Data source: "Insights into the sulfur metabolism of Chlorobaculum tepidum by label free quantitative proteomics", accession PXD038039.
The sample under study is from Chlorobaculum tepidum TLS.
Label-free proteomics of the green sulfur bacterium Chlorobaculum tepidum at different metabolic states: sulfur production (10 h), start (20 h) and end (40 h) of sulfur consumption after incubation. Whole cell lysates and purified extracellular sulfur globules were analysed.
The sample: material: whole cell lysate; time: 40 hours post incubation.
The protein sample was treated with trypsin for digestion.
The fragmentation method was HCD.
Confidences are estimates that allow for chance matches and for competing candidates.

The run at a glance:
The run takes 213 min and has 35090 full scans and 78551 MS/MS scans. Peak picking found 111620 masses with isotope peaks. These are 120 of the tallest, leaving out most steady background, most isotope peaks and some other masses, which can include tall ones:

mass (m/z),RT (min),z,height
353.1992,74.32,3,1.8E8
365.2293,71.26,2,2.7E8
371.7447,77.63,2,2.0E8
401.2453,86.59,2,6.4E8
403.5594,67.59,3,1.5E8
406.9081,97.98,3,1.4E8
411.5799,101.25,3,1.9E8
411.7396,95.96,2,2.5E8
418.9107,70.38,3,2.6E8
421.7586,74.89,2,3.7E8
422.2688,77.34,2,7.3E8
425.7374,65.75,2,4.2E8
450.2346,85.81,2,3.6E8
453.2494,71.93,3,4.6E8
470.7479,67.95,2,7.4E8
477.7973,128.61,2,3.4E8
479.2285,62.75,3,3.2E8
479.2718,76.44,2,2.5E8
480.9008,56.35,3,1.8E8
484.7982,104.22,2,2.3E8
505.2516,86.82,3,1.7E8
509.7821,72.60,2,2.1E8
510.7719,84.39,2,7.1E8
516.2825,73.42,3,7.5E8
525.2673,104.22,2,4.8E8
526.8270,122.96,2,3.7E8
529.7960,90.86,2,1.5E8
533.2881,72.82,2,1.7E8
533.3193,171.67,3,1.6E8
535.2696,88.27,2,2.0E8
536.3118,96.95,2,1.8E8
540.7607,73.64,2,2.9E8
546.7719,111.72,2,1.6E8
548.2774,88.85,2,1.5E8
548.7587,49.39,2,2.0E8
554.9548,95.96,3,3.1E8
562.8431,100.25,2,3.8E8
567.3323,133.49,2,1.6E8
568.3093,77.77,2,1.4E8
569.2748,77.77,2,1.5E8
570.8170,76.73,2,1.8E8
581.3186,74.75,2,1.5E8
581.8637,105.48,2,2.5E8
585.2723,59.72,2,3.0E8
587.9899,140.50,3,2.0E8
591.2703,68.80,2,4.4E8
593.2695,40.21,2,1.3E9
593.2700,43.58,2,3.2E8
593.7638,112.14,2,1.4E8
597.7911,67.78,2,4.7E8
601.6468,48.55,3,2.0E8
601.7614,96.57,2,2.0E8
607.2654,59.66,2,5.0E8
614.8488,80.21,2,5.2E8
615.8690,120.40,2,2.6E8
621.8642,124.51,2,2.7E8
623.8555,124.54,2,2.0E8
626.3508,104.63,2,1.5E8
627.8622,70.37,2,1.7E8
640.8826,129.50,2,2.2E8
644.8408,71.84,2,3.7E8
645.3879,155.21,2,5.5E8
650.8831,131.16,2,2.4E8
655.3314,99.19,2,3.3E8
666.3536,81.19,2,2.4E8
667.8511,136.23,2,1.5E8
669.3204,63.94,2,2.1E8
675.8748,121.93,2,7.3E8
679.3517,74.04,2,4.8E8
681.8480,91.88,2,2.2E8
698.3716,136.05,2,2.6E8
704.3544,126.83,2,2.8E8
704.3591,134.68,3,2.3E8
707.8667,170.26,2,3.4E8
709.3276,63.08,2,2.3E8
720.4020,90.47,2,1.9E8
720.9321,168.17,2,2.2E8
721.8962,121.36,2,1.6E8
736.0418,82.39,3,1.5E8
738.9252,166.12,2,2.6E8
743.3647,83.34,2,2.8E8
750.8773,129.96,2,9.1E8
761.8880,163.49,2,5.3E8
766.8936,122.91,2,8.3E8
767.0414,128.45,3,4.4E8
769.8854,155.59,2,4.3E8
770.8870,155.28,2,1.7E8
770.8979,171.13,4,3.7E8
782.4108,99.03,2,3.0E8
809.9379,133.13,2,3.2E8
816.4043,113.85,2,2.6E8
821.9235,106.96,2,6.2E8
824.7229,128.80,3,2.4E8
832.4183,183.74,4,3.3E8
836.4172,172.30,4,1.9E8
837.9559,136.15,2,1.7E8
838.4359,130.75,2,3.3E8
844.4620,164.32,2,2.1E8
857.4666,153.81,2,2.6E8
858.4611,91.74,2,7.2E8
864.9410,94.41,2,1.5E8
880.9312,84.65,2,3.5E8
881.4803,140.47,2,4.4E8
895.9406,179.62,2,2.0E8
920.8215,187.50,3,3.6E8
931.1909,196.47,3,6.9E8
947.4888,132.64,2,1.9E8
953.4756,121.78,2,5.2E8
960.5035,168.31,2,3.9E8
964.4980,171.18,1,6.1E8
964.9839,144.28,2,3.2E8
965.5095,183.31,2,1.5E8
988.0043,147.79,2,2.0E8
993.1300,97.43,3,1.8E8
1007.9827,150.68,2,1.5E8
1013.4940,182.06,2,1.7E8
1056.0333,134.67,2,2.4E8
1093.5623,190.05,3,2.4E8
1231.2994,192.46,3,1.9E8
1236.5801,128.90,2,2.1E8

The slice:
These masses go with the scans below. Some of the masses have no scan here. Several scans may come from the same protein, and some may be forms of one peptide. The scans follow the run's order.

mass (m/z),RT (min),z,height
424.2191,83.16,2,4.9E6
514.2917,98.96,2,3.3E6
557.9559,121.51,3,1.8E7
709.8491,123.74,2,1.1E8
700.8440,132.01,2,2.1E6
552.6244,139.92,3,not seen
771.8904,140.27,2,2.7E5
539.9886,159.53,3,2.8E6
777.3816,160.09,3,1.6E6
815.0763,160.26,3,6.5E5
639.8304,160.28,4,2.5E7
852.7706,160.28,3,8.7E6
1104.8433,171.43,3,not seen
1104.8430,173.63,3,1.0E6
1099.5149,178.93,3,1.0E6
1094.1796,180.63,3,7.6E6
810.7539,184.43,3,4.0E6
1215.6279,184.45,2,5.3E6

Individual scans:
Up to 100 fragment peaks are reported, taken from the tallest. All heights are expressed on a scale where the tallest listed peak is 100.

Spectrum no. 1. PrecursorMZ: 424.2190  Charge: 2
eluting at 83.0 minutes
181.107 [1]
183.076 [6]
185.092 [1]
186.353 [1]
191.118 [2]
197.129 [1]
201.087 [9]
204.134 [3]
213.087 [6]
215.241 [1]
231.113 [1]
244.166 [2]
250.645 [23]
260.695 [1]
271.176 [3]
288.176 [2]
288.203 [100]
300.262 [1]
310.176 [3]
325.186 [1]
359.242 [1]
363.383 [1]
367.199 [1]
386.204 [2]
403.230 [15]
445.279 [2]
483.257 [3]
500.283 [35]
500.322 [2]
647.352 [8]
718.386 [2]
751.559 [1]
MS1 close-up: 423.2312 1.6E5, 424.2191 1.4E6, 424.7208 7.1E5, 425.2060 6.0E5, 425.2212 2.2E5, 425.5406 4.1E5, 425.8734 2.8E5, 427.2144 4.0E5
Best candidate: EAFPDIR [confident]
Protein: PhoH-like protein (CT1259, Q8KCZ8)
Ions assigned: 183.076: b2-H2O, 185.092: int PD-CO, 201.087: b2, 213.087: int PD, 250.645: y4++, 271.176: y2-NH3, 288.203: y2, 386.204: y3-NH3, 403.230: y3, 483.257: y4-NH3, 500.283: y4, 647.352: y5, 718.386: y6

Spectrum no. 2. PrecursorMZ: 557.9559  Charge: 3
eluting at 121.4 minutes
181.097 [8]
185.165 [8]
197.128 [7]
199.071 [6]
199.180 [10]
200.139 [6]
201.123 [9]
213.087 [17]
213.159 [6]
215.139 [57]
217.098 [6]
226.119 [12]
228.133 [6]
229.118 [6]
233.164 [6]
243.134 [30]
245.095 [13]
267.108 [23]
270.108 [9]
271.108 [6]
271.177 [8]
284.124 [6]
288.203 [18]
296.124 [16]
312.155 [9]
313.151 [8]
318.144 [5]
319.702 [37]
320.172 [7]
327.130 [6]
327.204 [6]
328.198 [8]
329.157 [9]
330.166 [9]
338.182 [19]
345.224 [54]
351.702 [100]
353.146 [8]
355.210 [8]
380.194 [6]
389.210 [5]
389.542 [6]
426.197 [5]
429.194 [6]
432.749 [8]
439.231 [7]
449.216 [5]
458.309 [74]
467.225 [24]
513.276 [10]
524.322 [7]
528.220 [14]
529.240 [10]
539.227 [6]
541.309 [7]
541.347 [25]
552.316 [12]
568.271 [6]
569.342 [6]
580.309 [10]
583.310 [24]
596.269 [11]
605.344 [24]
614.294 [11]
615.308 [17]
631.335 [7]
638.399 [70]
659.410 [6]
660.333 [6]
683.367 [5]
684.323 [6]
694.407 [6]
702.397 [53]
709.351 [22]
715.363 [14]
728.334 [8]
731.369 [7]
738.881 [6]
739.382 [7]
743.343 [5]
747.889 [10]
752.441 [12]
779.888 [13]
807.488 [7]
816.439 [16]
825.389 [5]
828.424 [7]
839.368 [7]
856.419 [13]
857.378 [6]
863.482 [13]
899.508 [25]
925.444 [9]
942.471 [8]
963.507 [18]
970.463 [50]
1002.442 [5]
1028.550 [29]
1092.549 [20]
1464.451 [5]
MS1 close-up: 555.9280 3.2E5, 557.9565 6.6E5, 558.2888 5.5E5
Best candidate: IESLHEFNPM(+15.99)LGLR [confident]
Protein: Pyruvate, phosphate dikinase (ppd, Q8KBV0)
Ions assigned: 201.123: int SL, 215.139: a2, 243.134: b2, 245.095: int PM(+15.99), 267.108: int HE, 271.177: y2-NH3, 288.203: y2, 312.155: b3-H2O, 319.702: y6-CH4SO++, 320.172: int SLH-H2O, 328.198: y3-NH3, 330.166: b3, 338.182: int SLH, 345.224: y3, 351.702: y6++, 380.194: int LHE, 458.309: y4, 467.225: int ESLH, 528.220: int HEFN, 541.347: y5-CH4SO, 552.316: a5, 580.309: b5, 583.310: y10-CH4SO++, 605.344: y5, 615.308: y10++, 638.399: y6-CH4SO, 683.367: y12-CH4SO++, 684.323: b12-NH3++, 702.397: y6, 709.351: b6, 715.363: y12++, 747.889: y13-CH4SO++, 752.441: y7-CH4SO, 779.888: y13++, 816.439: y7, 828.424: a7, 856.419: b7, 899.508: y8-CH4SO, 942.471: a8, 963.507: y8, 970.463: b8, 1028.550: y9-CH4SO, 1092.549: y9

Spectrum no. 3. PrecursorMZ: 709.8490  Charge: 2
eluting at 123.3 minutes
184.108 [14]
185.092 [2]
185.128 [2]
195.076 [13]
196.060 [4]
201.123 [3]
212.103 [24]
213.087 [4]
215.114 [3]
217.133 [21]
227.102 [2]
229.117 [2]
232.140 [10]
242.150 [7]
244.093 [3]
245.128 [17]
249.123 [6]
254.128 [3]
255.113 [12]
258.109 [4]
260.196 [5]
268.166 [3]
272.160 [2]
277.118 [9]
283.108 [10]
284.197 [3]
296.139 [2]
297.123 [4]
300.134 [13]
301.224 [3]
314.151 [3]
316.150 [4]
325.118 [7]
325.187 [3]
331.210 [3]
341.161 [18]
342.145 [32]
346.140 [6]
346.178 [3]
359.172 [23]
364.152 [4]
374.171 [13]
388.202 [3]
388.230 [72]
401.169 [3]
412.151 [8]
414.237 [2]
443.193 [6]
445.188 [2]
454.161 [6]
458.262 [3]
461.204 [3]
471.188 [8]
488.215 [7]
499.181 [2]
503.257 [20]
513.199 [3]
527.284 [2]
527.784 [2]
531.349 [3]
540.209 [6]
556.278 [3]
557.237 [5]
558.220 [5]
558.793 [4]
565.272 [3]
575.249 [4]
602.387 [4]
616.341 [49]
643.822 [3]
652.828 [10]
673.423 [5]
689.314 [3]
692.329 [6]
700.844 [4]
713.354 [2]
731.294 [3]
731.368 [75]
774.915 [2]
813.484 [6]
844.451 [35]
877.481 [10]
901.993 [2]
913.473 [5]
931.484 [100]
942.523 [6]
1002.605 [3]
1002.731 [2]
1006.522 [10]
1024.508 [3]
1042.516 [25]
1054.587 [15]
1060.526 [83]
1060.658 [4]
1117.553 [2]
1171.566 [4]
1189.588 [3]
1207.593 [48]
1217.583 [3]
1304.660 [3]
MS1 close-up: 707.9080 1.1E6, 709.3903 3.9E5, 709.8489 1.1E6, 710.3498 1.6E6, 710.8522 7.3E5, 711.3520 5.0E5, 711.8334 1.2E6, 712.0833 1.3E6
Best candidate: NPFESIDIDGVGR [confident]
Protein: Pyruvate, phosphate dikinase (ppd, Q8KBV0)
Ions assigned: 184.108: a2, 195.076: b2-NH3, 201.123: int SI, 212.103: b2, 215.114: y2-NH3, 217.133: int PF-CO, 229.117: int ID, 232.140: y2, 245.128: int PF, 249.123: int FE-CO, 277.118: int FE, 316.150: int SID, 331.210: y3, 341.161: b3-H2O, 342.145: b3-NH3, 346.140: int FES-H2O, 359.172: b3, 364.152: int FES, 374.171: int PFE, 388.230: y4, 401.169: int DIDG, 461.204: int PFES, 471.188: b4-NH3, 488.215: b4, 503.257: y5, 557.237: b5-H2O, 558.220: b5-NH3, 575.249: b5, 616.341: y6, 643.822: y12-H2O++, 652.828: y12++, 689.314: int PFESID, 700.844: precursor-H2O++, 713.354: y7-H2O, 731.368: y7, 844.451: y8, 913.473: y9-H2O, 931.484: y9, 1042.516: y10-H2O, 1060.526: y10, 1189.588: y11-H2O, 1207.593: y11, 1304.660: y12

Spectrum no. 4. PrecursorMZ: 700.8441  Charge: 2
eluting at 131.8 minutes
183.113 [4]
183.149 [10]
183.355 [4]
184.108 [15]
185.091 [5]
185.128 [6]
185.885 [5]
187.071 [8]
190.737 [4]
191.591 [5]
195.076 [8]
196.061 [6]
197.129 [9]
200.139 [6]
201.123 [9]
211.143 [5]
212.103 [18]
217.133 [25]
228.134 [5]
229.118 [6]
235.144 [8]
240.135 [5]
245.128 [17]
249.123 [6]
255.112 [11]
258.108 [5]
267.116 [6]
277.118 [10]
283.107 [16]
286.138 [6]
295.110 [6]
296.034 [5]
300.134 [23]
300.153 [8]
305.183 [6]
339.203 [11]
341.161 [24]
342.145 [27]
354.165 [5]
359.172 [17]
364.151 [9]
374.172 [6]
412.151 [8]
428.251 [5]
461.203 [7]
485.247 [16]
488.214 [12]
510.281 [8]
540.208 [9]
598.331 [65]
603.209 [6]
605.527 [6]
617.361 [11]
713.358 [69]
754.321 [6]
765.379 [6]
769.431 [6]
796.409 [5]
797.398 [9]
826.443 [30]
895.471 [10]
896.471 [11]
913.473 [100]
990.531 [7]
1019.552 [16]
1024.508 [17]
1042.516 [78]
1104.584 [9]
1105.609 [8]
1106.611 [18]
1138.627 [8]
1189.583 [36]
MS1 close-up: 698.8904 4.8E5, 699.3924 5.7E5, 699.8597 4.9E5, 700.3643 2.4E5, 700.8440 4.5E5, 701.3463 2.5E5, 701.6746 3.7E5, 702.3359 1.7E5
Compared with scan 3, the neutral mass is about 18.01 Da lighter. The peaks in common include that scan's b2, b3 and b4. Moved by the same mass: that scan's y5 to 485.247, y6 to 598.331, y7 to 713.358, y8 to 826.443, y9 to 913.473.
Best candidate: NPFESIDID(-18.01)GVGR [fairly confident]
Protein: Pyruvate, phosphate dikinase (ppd, Q8KBV0)
Ions assigned: 183.113: int SI-H2O, 184.108: a2, 195.076: b2-NH3, 201.123: int SI, 212.103: b2, 217.133: int PF-CO, 229.118: int ID, 245.128: int PF, 249.123: int FE-CO, 277.118: int FE, 341.161: b3-H2O, 342.145: b3-NH3, 359.172: b3, 364.151: int FES, 374.172: int PFE, 461.203: int PFES, 485.247: y5, 488.214: b4, 598.331: y6, 713.358: y7, 826.443: y8, 895.471: y9-H2O, 896.471: y9-H2O iso1, 913.473: y9, 1024.508: y10-H2O, 1042.516: y10, 1189.583: y11

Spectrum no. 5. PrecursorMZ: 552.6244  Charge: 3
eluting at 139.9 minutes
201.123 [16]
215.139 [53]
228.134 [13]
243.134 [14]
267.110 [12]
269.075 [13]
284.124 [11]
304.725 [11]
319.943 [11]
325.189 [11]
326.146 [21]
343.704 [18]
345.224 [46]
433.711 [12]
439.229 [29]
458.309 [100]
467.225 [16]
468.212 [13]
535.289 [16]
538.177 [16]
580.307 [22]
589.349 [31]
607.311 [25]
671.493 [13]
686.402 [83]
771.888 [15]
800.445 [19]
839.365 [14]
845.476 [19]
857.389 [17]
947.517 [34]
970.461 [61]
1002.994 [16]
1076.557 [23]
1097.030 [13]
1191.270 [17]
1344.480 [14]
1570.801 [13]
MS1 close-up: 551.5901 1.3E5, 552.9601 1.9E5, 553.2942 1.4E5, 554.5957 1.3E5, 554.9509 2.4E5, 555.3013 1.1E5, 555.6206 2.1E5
Against scan 2, the neutral mass is about 15.99 Da lighter. Recurring here: scan 2's b2, b5, b8, y3 and y4. Moved by the same mass, divided by the ion's charge: that scan's y5 to 589.349, y6 to 686.402, y6++ to 343.704, y7 to 800.445, y8 to 947.517.
Best candidate: IESLHEFNPMLGLR [confident]
Protein: Pyruvate, phosphate dikinase (ppd, Q8KBV0)
Ions assigned: 201.123: int SL, 215.139: a2, 243.134: b2, 267.110: int HE, 343.704: y6++, 345.224: y3, 458.309: y4, 467.225: int ESLH, 580.307: b5, 589.349: y5, 607.311: y10++, 686.402: y6, 771.888: y13++, 800.445: y7, 947.517: y8, 970.461: b8, 1076.557: y9

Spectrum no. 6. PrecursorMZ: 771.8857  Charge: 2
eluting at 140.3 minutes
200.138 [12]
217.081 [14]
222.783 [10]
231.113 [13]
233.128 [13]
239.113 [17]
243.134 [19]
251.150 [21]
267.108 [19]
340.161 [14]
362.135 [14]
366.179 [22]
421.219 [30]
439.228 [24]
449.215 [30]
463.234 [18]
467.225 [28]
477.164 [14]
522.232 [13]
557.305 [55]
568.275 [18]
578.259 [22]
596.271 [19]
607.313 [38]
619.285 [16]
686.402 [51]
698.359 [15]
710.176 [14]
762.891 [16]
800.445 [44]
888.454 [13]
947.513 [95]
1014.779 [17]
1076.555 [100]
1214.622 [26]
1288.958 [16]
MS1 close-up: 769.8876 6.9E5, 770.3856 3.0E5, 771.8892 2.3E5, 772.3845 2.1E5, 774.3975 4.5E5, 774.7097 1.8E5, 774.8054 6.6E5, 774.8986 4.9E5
Compared with scan 5, this peptide measures about 113.09 Da lighter. The peaks in common include scan 5's y6, y7, y8, y9 and y10++.
Best candidate: ESLHEFNPMLGLR [fairly confident]
Protein: Pyruvate, phosphate dikinase (ppd, Q8KBV0)
Ions assigned: 217.081: b2, 239.113: int HE-CO, 251.150: int LH, 267.108: int HE, 439.228: a4, 449.215: b4-H2O, 467.225: b4, 568.275: a5, 578.259: b5-H2O, 596.271: b5, 607.313: y10++, 619.285: b11-H2O++, 686.402: y6, 698.359: y12-H2O++, 762.891: precursor-H2O++, 800.445: y7, 947.513: y8, 1076.555: y9

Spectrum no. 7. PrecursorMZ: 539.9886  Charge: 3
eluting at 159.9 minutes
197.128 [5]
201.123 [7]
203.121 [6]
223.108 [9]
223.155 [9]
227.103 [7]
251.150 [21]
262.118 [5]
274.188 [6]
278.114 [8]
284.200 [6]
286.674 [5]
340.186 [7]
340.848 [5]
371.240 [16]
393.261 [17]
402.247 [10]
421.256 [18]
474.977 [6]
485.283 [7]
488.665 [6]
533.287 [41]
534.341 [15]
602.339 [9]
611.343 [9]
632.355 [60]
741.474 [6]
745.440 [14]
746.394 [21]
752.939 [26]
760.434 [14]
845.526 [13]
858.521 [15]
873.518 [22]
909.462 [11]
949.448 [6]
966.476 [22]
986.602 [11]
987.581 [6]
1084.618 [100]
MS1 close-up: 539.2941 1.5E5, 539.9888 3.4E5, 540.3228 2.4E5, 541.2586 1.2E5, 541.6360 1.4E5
Best candidate: LGILHPEIIVMQVR [confident]
Protein: Pyruvate, phosphate dikinase (ppd, Q8KBV0)
Ions assigned: 223.155: int LH-CO, 227.103: int PE, 251.150: int LH, 274.188: y2, 284.200: b3, 340.186: int PEI, 402.247: y3, 421.256: y7-NH3++, 485.283: y8-H2O++, 533.287: y4, 534.341: b5, 602.339: y10-H2O++, 611.343: y10++, 632.355: y5, 745.440: y6, 752.939: y13++, 760.434: b7, 845.526: a8, 858.521: y7, 873.518: b8, 986.602: b9, 1084.618: y9

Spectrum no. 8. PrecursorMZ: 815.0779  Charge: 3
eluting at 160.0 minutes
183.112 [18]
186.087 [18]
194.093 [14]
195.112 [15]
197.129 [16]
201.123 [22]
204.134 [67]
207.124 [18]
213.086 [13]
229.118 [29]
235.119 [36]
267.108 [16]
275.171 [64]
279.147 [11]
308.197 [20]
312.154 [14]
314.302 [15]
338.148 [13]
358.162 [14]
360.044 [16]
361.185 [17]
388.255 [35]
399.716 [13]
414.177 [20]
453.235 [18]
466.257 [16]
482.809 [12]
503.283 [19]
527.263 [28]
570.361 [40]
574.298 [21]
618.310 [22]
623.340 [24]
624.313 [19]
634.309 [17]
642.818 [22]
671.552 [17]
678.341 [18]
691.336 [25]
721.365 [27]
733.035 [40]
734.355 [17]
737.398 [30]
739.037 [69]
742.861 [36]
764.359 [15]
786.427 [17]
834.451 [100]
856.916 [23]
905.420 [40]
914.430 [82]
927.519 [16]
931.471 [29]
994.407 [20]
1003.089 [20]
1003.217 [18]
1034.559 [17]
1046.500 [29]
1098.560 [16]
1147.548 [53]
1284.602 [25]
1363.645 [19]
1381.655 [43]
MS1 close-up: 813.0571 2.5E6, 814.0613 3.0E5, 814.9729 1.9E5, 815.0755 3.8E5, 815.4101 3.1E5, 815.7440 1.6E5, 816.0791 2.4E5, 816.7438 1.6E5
Best candidate: LDPPLHEFLPHTDAEIDDLAGK [confident]
Protein: Pyruvate, phosphate dikinase (ppd, Q8KBV0)
Ions assigned: 201.123: a2, 204.134: y2, 229.118: b2, 275.171: y3, 308.197: int PPL, 358.162: int EID, 388.255: y4, 414.177: int HEF, 503.283: y5, 527.263: int LHEF, 574.298: int PPLHE, 618.310: y6, 624.313: int PLHEF, 691.336: y13++, 721.365: int PPLHEF, 737.398: int PLHEFL, 739.037: y20+++, 856.916: b15++, 931.471: y9, 1046.500: y10, 1147.548: y11, 1284.602: y12, 1363.645: y13-H2O, 1381.655: y13

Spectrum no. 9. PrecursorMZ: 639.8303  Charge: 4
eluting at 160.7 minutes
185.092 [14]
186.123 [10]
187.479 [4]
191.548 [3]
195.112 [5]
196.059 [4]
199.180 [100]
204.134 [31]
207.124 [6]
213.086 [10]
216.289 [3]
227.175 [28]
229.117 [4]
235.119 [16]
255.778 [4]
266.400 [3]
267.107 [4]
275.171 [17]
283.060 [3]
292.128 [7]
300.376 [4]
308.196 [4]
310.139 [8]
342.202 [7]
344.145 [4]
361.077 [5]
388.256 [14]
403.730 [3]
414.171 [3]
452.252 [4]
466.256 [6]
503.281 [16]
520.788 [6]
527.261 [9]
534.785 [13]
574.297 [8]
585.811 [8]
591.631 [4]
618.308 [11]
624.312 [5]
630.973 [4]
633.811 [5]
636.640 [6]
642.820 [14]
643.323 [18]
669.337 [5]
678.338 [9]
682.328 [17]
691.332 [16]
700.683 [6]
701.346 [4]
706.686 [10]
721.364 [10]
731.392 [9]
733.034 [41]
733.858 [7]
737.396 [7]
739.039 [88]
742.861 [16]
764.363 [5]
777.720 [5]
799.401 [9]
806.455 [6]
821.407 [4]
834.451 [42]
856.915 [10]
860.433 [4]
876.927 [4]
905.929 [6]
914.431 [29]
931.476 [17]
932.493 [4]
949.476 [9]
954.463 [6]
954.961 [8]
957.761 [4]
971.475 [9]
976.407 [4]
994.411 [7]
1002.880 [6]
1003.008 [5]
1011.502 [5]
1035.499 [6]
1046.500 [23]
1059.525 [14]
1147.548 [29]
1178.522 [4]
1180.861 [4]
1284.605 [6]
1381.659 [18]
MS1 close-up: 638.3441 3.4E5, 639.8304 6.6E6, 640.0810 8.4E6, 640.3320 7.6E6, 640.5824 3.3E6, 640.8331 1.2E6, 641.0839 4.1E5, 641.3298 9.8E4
Relative to scan 8, this peptide measures about 113.08 Da heavier. The two peak together, so the shorter may have broken off the longer in the ion source. Shared peaks include scan 8's y6, y9, y10, y11, y12, y13, y13++ and y20+++. Shifted by that mass: that scan's b2 to 342.202 (b3 here).
Best candidate: LLDPPLHEFLPHTDAEIDDLAGK [confident]
Protein: Pyruvate, phosphate dikinase (ppd, Q8KBV0)
Ions assigned: 185.092: int DP-CO, 186.123: y2-H2O, 195.112: int PP, 199.180: a2, 204.134: y2, 207.124: int PH-CO, 213.086: int DP, 227.175: b2, 229.117: int LD, 235.119: int PH, 267.107: int HE, 275.171: y3, 308.196: int PPL, 310.139: int DPP, 342.202: b3, 344.145: int IDD, 388.256: y4, 503.281: y5, 527.261: int LHEF, 574.297: int PPLHE, 618.308: y6, 624.312: int PLHEF, 636.640: y17+++, 682.328: y13-H2O++, 691.332: y13++, 706.686: y19+++, 721.364: int PPLHEF, 731.392: y7, 737.396: int PLHEFL, 739.039: y20+++, 821.407: y15++, 860.433: y8, 876.927: y16-H2O++, 931.476: y9, 954.463: y17++, 954.961: y17++ iso1, 1046.500: y10, 1059.525: y19++, 1147.548: y11, 1284.605: y12, 1381.659: y13

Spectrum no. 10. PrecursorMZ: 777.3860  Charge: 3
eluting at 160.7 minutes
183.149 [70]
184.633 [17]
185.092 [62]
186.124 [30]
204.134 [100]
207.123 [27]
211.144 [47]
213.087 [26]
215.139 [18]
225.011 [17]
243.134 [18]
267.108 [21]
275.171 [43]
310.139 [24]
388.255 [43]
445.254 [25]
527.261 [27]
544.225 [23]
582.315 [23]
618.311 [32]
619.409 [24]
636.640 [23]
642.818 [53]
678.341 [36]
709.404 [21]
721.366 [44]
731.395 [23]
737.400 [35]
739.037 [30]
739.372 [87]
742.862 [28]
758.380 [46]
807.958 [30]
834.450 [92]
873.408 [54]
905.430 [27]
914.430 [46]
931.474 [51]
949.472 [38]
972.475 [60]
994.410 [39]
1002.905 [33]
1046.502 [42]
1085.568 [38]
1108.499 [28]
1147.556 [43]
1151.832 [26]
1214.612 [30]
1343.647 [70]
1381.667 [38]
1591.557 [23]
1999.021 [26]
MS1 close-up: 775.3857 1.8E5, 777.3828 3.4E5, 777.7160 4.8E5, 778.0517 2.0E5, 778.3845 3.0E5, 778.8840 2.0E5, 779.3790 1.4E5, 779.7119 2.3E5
Against scan 8, this peptide measures about 113.08 Da lighter. Shared peaks include that scan's y3, y4, y6, y9, y10, y11, y13 and y20+++.
Best candidate: DPPLHEFLPHTDAEIDDLAGK [fairly confident]
Protein: Pyruvate, phosphate dikinase (ppd, Q8KBV0)
Ions assigned: 185.092: a2, 186.124: y2-H2O, 204.134: y2, 213.087: b2, 275.171: y3, 310.139: b3, 388.255: y4, 445.254: int PPLH, 527.261: int LHEF, 618.311: y6, 642.818: b11++, 721.366: int PPLHEF, 731.395: y7, 737.400: int PLHEFL, 739.037: y20+++, 739.372: y14-NH3++, 905.430: b16-H2O++, 914.430: b16++, 931.474: y9, 949.472: b8, 1046.502: y10, 1147.556: y11, 1381.667: y13

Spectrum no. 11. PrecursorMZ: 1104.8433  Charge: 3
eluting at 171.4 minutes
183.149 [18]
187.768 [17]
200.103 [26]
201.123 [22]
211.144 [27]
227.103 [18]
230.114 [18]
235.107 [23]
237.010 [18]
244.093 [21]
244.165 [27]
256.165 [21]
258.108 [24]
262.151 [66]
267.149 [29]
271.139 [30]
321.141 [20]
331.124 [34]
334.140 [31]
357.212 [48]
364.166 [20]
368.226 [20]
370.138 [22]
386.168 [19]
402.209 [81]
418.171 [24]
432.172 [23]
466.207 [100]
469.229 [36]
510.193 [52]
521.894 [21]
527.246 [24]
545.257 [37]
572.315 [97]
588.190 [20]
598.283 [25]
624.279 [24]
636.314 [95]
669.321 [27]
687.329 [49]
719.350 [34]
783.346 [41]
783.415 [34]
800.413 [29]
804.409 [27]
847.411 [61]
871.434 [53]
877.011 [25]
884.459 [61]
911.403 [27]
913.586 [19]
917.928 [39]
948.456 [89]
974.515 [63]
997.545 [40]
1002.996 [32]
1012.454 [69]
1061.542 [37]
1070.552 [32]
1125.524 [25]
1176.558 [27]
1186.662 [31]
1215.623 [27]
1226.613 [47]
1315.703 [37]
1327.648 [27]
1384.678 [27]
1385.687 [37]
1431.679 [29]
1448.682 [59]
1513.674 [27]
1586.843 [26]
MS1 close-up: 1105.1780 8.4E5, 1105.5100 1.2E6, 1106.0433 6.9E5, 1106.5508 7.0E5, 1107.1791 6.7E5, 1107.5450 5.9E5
Best candidate: AAITSDQIAQAADFFSYGTNDLTQM(+15.99)GLGM(+15.99)SR [fairly confident]
Protein: Pyruvate, phosphate dikinase (ppd, Q8KBV0)
Ions assigned: 256.165: b3, 258.108: int AAD, 262.151: y2, 271.139: int AQA, 331.124: int SDQ, 334.140: int ADF, 357.212: b4, 386.168: int QAAD, 402.209: y4-CH4SO, 432.172: int TSDQ, 466.207: y4, 572.315: y6-CH4SO, 636.314: y6, 669.321: b7-H2O, 687.329: b7, 719.350: y7-CH4SO, 783.346: y7, 800.413: b8, 847.411: y8-CH4SO, 911.403: y8, 948.456: y9-CH4SO, 1012.454: y9, 1061.542: y10-CH4SO, 1070.552: b11, 1176.558: y11-CH4SO, 1448.682: y14-CH4SO

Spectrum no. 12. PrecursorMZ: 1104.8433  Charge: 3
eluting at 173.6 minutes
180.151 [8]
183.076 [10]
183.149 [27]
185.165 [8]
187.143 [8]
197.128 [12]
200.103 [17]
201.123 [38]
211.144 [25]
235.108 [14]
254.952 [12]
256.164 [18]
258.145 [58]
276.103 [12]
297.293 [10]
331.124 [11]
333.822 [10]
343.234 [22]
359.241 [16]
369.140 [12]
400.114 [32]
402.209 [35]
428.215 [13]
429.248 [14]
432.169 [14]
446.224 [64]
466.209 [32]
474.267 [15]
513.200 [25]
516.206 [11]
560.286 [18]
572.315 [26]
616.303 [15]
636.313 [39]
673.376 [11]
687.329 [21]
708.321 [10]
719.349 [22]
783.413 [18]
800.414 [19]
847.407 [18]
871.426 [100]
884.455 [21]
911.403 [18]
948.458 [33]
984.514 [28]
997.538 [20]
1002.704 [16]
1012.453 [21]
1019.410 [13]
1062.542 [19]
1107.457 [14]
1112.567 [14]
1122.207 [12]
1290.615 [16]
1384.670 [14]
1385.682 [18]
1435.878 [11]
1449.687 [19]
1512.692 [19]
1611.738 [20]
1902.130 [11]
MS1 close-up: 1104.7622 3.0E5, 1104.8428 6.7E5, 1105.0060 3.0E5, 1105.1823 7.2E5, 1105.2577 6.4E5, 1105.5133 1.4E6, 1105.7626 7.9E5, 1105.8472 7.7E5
The same precursor as scan 11, but 2 min later. Recurring here: that scan's b3, b7, b8, y4, y6, y8 and y9.
Best candidate: AAITSDQIAQAADFFSYGTNDLTQM(+15.99)GLGM(+15.99)SR [fairly confident]
Protein: Pyruvate, phosphate dikinase (ppd, Q8KBV0)
Ions assigned: 256.164: b3, 402.209: y4-CH4SO, 466.209: y4, 572.315: y6-CH4SO, 636.313: y6, 687.329: b7, 719.349: y7-CH4SO, 800.414: b8, 847.407: y8-CH4SO, 911.403: y8, 948.458: y9-CH4SO, 1012.453: y9, 1290.615: y12-CH4SO, 1385.682: b14-H2O, 1512.692: y14, 1611.738: y15-CH4SO

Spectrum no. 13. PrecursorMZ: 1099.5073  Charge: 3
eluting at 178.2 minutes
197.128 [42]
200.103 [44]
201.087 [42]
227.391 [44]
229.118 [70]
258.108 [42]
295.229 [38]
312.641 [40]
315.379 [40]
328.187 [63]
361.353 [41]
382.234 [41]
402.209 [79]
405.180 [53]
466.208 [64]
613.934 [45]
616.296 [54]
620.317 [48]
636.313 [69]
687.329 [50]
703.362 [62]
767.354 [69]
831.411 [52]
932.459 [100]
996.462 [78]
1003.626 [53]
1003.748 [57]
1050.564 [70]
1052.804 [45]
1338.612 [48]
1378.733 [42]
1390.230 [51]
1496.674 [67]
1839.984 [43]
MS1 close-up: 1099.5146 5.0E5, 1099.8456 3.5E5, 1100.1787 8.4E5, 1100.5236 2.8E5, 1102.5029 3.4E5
Compared with scan 11, the neutral mass is about 16.01 Da lighter. The peaks in common include scan 11's b7, y4 and y6. Moved by the same mass: scan 11's y7 to 767.354, y9 to 996.462.
Best candidate: AAITSDQIAQAADFFSYGTNDLTQMGLGM(+15.99)SR [tentative]
Protein: Pyruvate, phosphate dikinase (ppd, Q8KBV0), if the peptide is right
Ions assigned: 258.108: int AAD, 402.209: y4-CH4SO, 405.180: int LGM(+15.99)S, 466.208: y4, 636.313: y6, 687.329: b7, 767.354: y7, 831.411: y8-CH4SO, 932.459: y9-CH4SO, 996.462: y9, 1338.612: y12, 1496.674: y14

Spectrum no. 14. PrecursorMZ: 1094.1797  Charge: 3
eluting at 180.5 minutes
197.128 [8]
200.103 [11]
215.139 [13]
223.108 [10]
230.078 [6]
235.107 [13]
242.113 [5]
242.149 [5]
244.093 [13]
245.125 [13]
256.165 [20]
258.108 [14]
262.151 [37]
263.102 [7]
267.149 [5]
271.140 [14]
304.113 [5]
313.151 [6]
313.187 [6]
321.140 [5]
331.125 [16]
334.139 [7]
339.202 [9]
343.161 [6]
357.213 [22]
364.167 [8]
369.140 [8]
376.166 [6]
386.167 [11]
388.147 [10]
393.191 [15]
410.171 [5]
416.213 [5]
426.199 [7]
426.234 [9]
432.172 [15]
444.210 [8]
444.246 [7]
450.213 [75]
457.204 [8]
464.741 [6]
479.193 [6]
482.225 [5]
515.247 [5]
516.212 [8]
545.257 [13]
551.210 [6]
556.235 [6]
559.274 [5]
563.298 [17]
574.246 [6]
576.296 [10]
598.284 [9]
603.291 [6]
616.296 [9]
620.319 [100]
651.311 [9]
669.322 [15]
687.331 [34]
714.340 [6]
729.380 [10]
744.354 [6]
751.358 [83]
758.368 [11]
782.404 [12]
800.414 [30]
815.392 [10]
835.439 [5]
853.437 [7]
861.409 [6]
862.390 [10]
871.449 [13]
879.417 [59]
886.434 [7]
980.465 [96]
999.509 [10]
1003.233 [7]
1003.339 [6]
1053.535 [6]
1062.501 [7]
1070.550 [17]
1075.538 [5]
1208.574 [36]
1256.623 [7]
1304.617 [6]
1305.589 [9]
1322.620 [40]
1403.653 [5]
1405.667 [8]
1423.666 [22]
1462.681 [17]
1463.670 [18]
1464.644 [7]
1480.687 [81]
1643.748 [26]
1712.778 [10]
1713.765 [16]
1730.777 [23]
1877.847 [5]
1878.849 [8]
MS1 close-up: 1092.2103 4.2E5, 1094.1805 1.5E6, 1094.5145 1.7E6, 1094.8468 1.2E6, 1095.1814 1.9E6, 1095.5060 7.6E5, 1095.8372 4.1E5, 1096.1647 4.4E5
Relative to scan 11, the neutral mass is about 31.99 Da lighter. Shared peaks include scan 11's b3, b4, b7, b8, b11 and y2. Moved by the same mass: that scan's y7 to 751.358, y8 to 879.417, y9 to 980.465.
Best candidate: AAITSDQIAQAADFFSYGTNDLTQMGLGMSR [confident]
Protein: Pyruvate, phosphate dikinase (ppd, Q8KBV0)
Ions assigned: 197.128: int IT-H2O, 200.103: int AQ, 215.139: int IT, 230.078: int ND, 235.107: int FS, 242.149: int QI, 244.093: int DQ, 245.125: y2-NH3, 256.165: b3, 258.108: int AAD, 262.151: y2, 263.102: int DF, 271.140: int AQA, 304.113: int TSD, 313.187: int QIA, 331.125: int SDQ, 334.139: int ADF, 339.202: b4-H2O, 343.161: int NDL, 357.213: b4, 376.166: y3-NH3, 386.167: int QAAD, 388.147: int GTND, 393.191: y3, 410.171: int DFF, 426.234: b5-H2O, 432.172: int TSDQ, 444.210: int SDQI, 444.246: b5, 450.213: y4, 482.225: y9-NH3++, 559.274: b6, 563.298: y5, 603.291: y6-NH3, 620.319: y6, 669.322: b7-H2O, 687.331: b7, 751.358: y7, 782.404: b8-H2O, 800.414: b8, 853.437: b9-H2O, 861.409: y8-H2O, 862.390: y8-NH3, 871.449: b9, 879.417: y8, 980.465: y9, 999.509: b10, 1070.550: b11, 1075.538: y10-H2O, 1208.574: y11, 1304.617: y12-H2O, 1305.589: y12-NH3, 1322.620: y12, 1405.667: y13-H2O, 1423.666: y13, 1463.670: y14-NH3, 1480.687: y14, 1643.748: y15, 1712.778: y16-H2O, 1713.765: y16-NH3, 1730.777: y16, 1877.847: y17, 1878.849: y17 iso1

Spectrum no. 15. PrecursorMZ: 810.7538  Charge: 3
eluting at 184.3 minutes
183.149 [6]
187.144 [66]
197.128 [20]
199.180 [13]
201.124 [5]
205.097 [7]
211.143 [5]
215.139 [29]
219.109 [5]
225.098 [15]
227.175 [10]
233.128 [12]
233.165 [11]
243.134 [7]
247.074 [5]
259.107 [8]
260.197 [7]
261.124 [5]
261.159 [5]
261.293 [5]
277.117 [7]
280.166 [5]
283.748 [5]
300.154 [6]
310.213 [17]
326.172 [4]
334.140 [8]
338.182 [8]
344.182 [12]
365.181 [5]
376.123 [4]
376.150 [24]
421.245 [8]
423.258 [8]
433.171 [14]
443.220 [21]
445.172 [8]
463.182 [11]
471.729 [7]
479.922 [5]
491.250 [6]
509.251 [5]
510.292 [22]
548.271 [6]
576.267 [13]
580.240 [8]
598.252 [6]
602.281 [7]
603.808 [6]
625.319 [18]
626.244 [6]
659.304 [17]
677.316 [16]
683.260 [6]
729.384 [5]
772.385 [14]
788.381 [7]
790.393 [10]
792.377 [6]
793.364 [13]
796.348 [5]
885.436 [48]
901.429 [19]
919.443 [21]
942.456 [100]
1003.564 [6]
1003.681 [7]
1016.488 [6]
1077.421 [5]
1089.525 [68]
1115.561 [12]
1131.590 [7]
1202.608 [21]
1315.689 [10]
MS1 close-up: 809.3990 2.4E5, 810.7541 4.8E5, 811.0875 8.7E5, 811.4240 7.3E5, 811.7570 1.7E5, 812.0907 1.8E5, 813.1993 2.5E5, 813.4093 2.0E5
Best candidate: TIEFEGIEPVIIFGPYDSYLK [confident]
Protein: PhoH-like protein (CT1259, Q8KCZ8)
Ions assigned: 187.144: a2, 197.128: b2-H2O, 199.180: int II-CO, 205.097: int FG, 215.139: b2, 227.175: int II, 233.128: int PY-CO, 233.165: int IF-CO, 243.134: int IE, 259.107: int EF-H2O, 260.197: y2, 261.124: int PY, 261.159: int IF, 277.117: int EF, 300.154: int EGI, 310.213: int PVI, 326.172: b3-H2O, 334.140: int FEG, 344.182: b3, 376.150: int PYD, 423.258: y3, 433.171: int GPYD, 443.220: y7++, 463.182: int EFEG, 471.729: y8++, 491.250: b4, 510.292: y4, 602.281: b5-H2O, 625.319: y5, 626.244: int PYDSY, 659.304: b6-H2O, 677.316: b6, 772.385: b7-H2O, 788.381: y6, 790.393: b7, 885.436: y7, 901.429: b8-H2O, 919.443: b8, 942.456: y8, 1016.488: b9, 1089.525: y9, 1115.561: b10, 1202.608: y10, 1315.689: y11

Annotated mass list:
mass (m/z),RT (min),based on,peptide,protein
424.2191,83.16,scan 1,EAFPDIR,PhoH-like protein (Q8KCZ8)
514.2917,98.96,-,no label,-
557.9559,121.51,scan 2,IESLHEFNPM(+15.99)LGLR,ppd
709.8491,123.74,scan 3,NPFESIDIDGVGR,ppd
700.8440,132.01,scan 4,NPFESIDID(-18.01)GVGR,ppd
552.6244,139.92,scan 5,IESLHEFNPMLGLR,ppd
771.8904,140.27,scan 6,ESLHEFNPMLGLR,ppd
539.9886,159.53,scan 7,LGILHPEIIVMQVR,ppd
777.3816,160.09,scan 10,DPPLHEFLPHTDAEIDDLAGK,ppd
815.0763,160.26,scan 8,LDPPLHEFLPHTDAEIDDLAGK,ppd
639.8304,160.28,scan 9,LLDPPLHEFLPHTDAEIDDLAGK,ppd
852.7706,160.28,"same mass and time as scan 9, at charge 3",LLDPPLHEFLPHTDAEIDDLAGK,ppd
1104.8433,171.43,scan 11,AAITSDQIAQAADFFSYGTNDLTQM(+15.99)GLGM(+15.99)SR,ppd
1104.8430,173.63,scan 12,AAITSDQIAQAADFFSYGTNDLTQM(+15.99)GLGM(+15.99)SR,ppd
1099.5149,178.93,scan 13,AAITSDQIAQAADFFSYGTNDLTQMGLGM(+15.99)SR (uncertain),"ppd, if the peptide is right"
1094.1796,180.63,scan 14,AAITSDQIAQAADFFSYGTNDLTQMGLGMSR,ppd
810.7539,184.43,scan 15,TIEFEGIEPVIIFGPYDSYLK,PhoH-like protein (Q8KCZ8)
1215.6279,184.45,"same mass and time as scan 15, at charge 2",TIEFEGIEPVIIFGPYDSYLK,PhoH-like protein (Q8KCZ8)

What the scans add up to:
- Scans 1 and 15: 2 peptides of PhoH-like protein (CT1259, Q8KCZ8). These scans cover residues 5-25 and 29-35 of its 329 residues.
- Scans 2, 3, 4, 5, 6, 7, 8, 9, 10, 11, 12 and 14: 8 peptides of Pyruvate, phosphate dikinase (ppd, Q8KBV0). These scans cover residues 662-684, 696-709, 713-726, 792-822 and 841-853 of its 915 residues. Scan 13 may belong here too.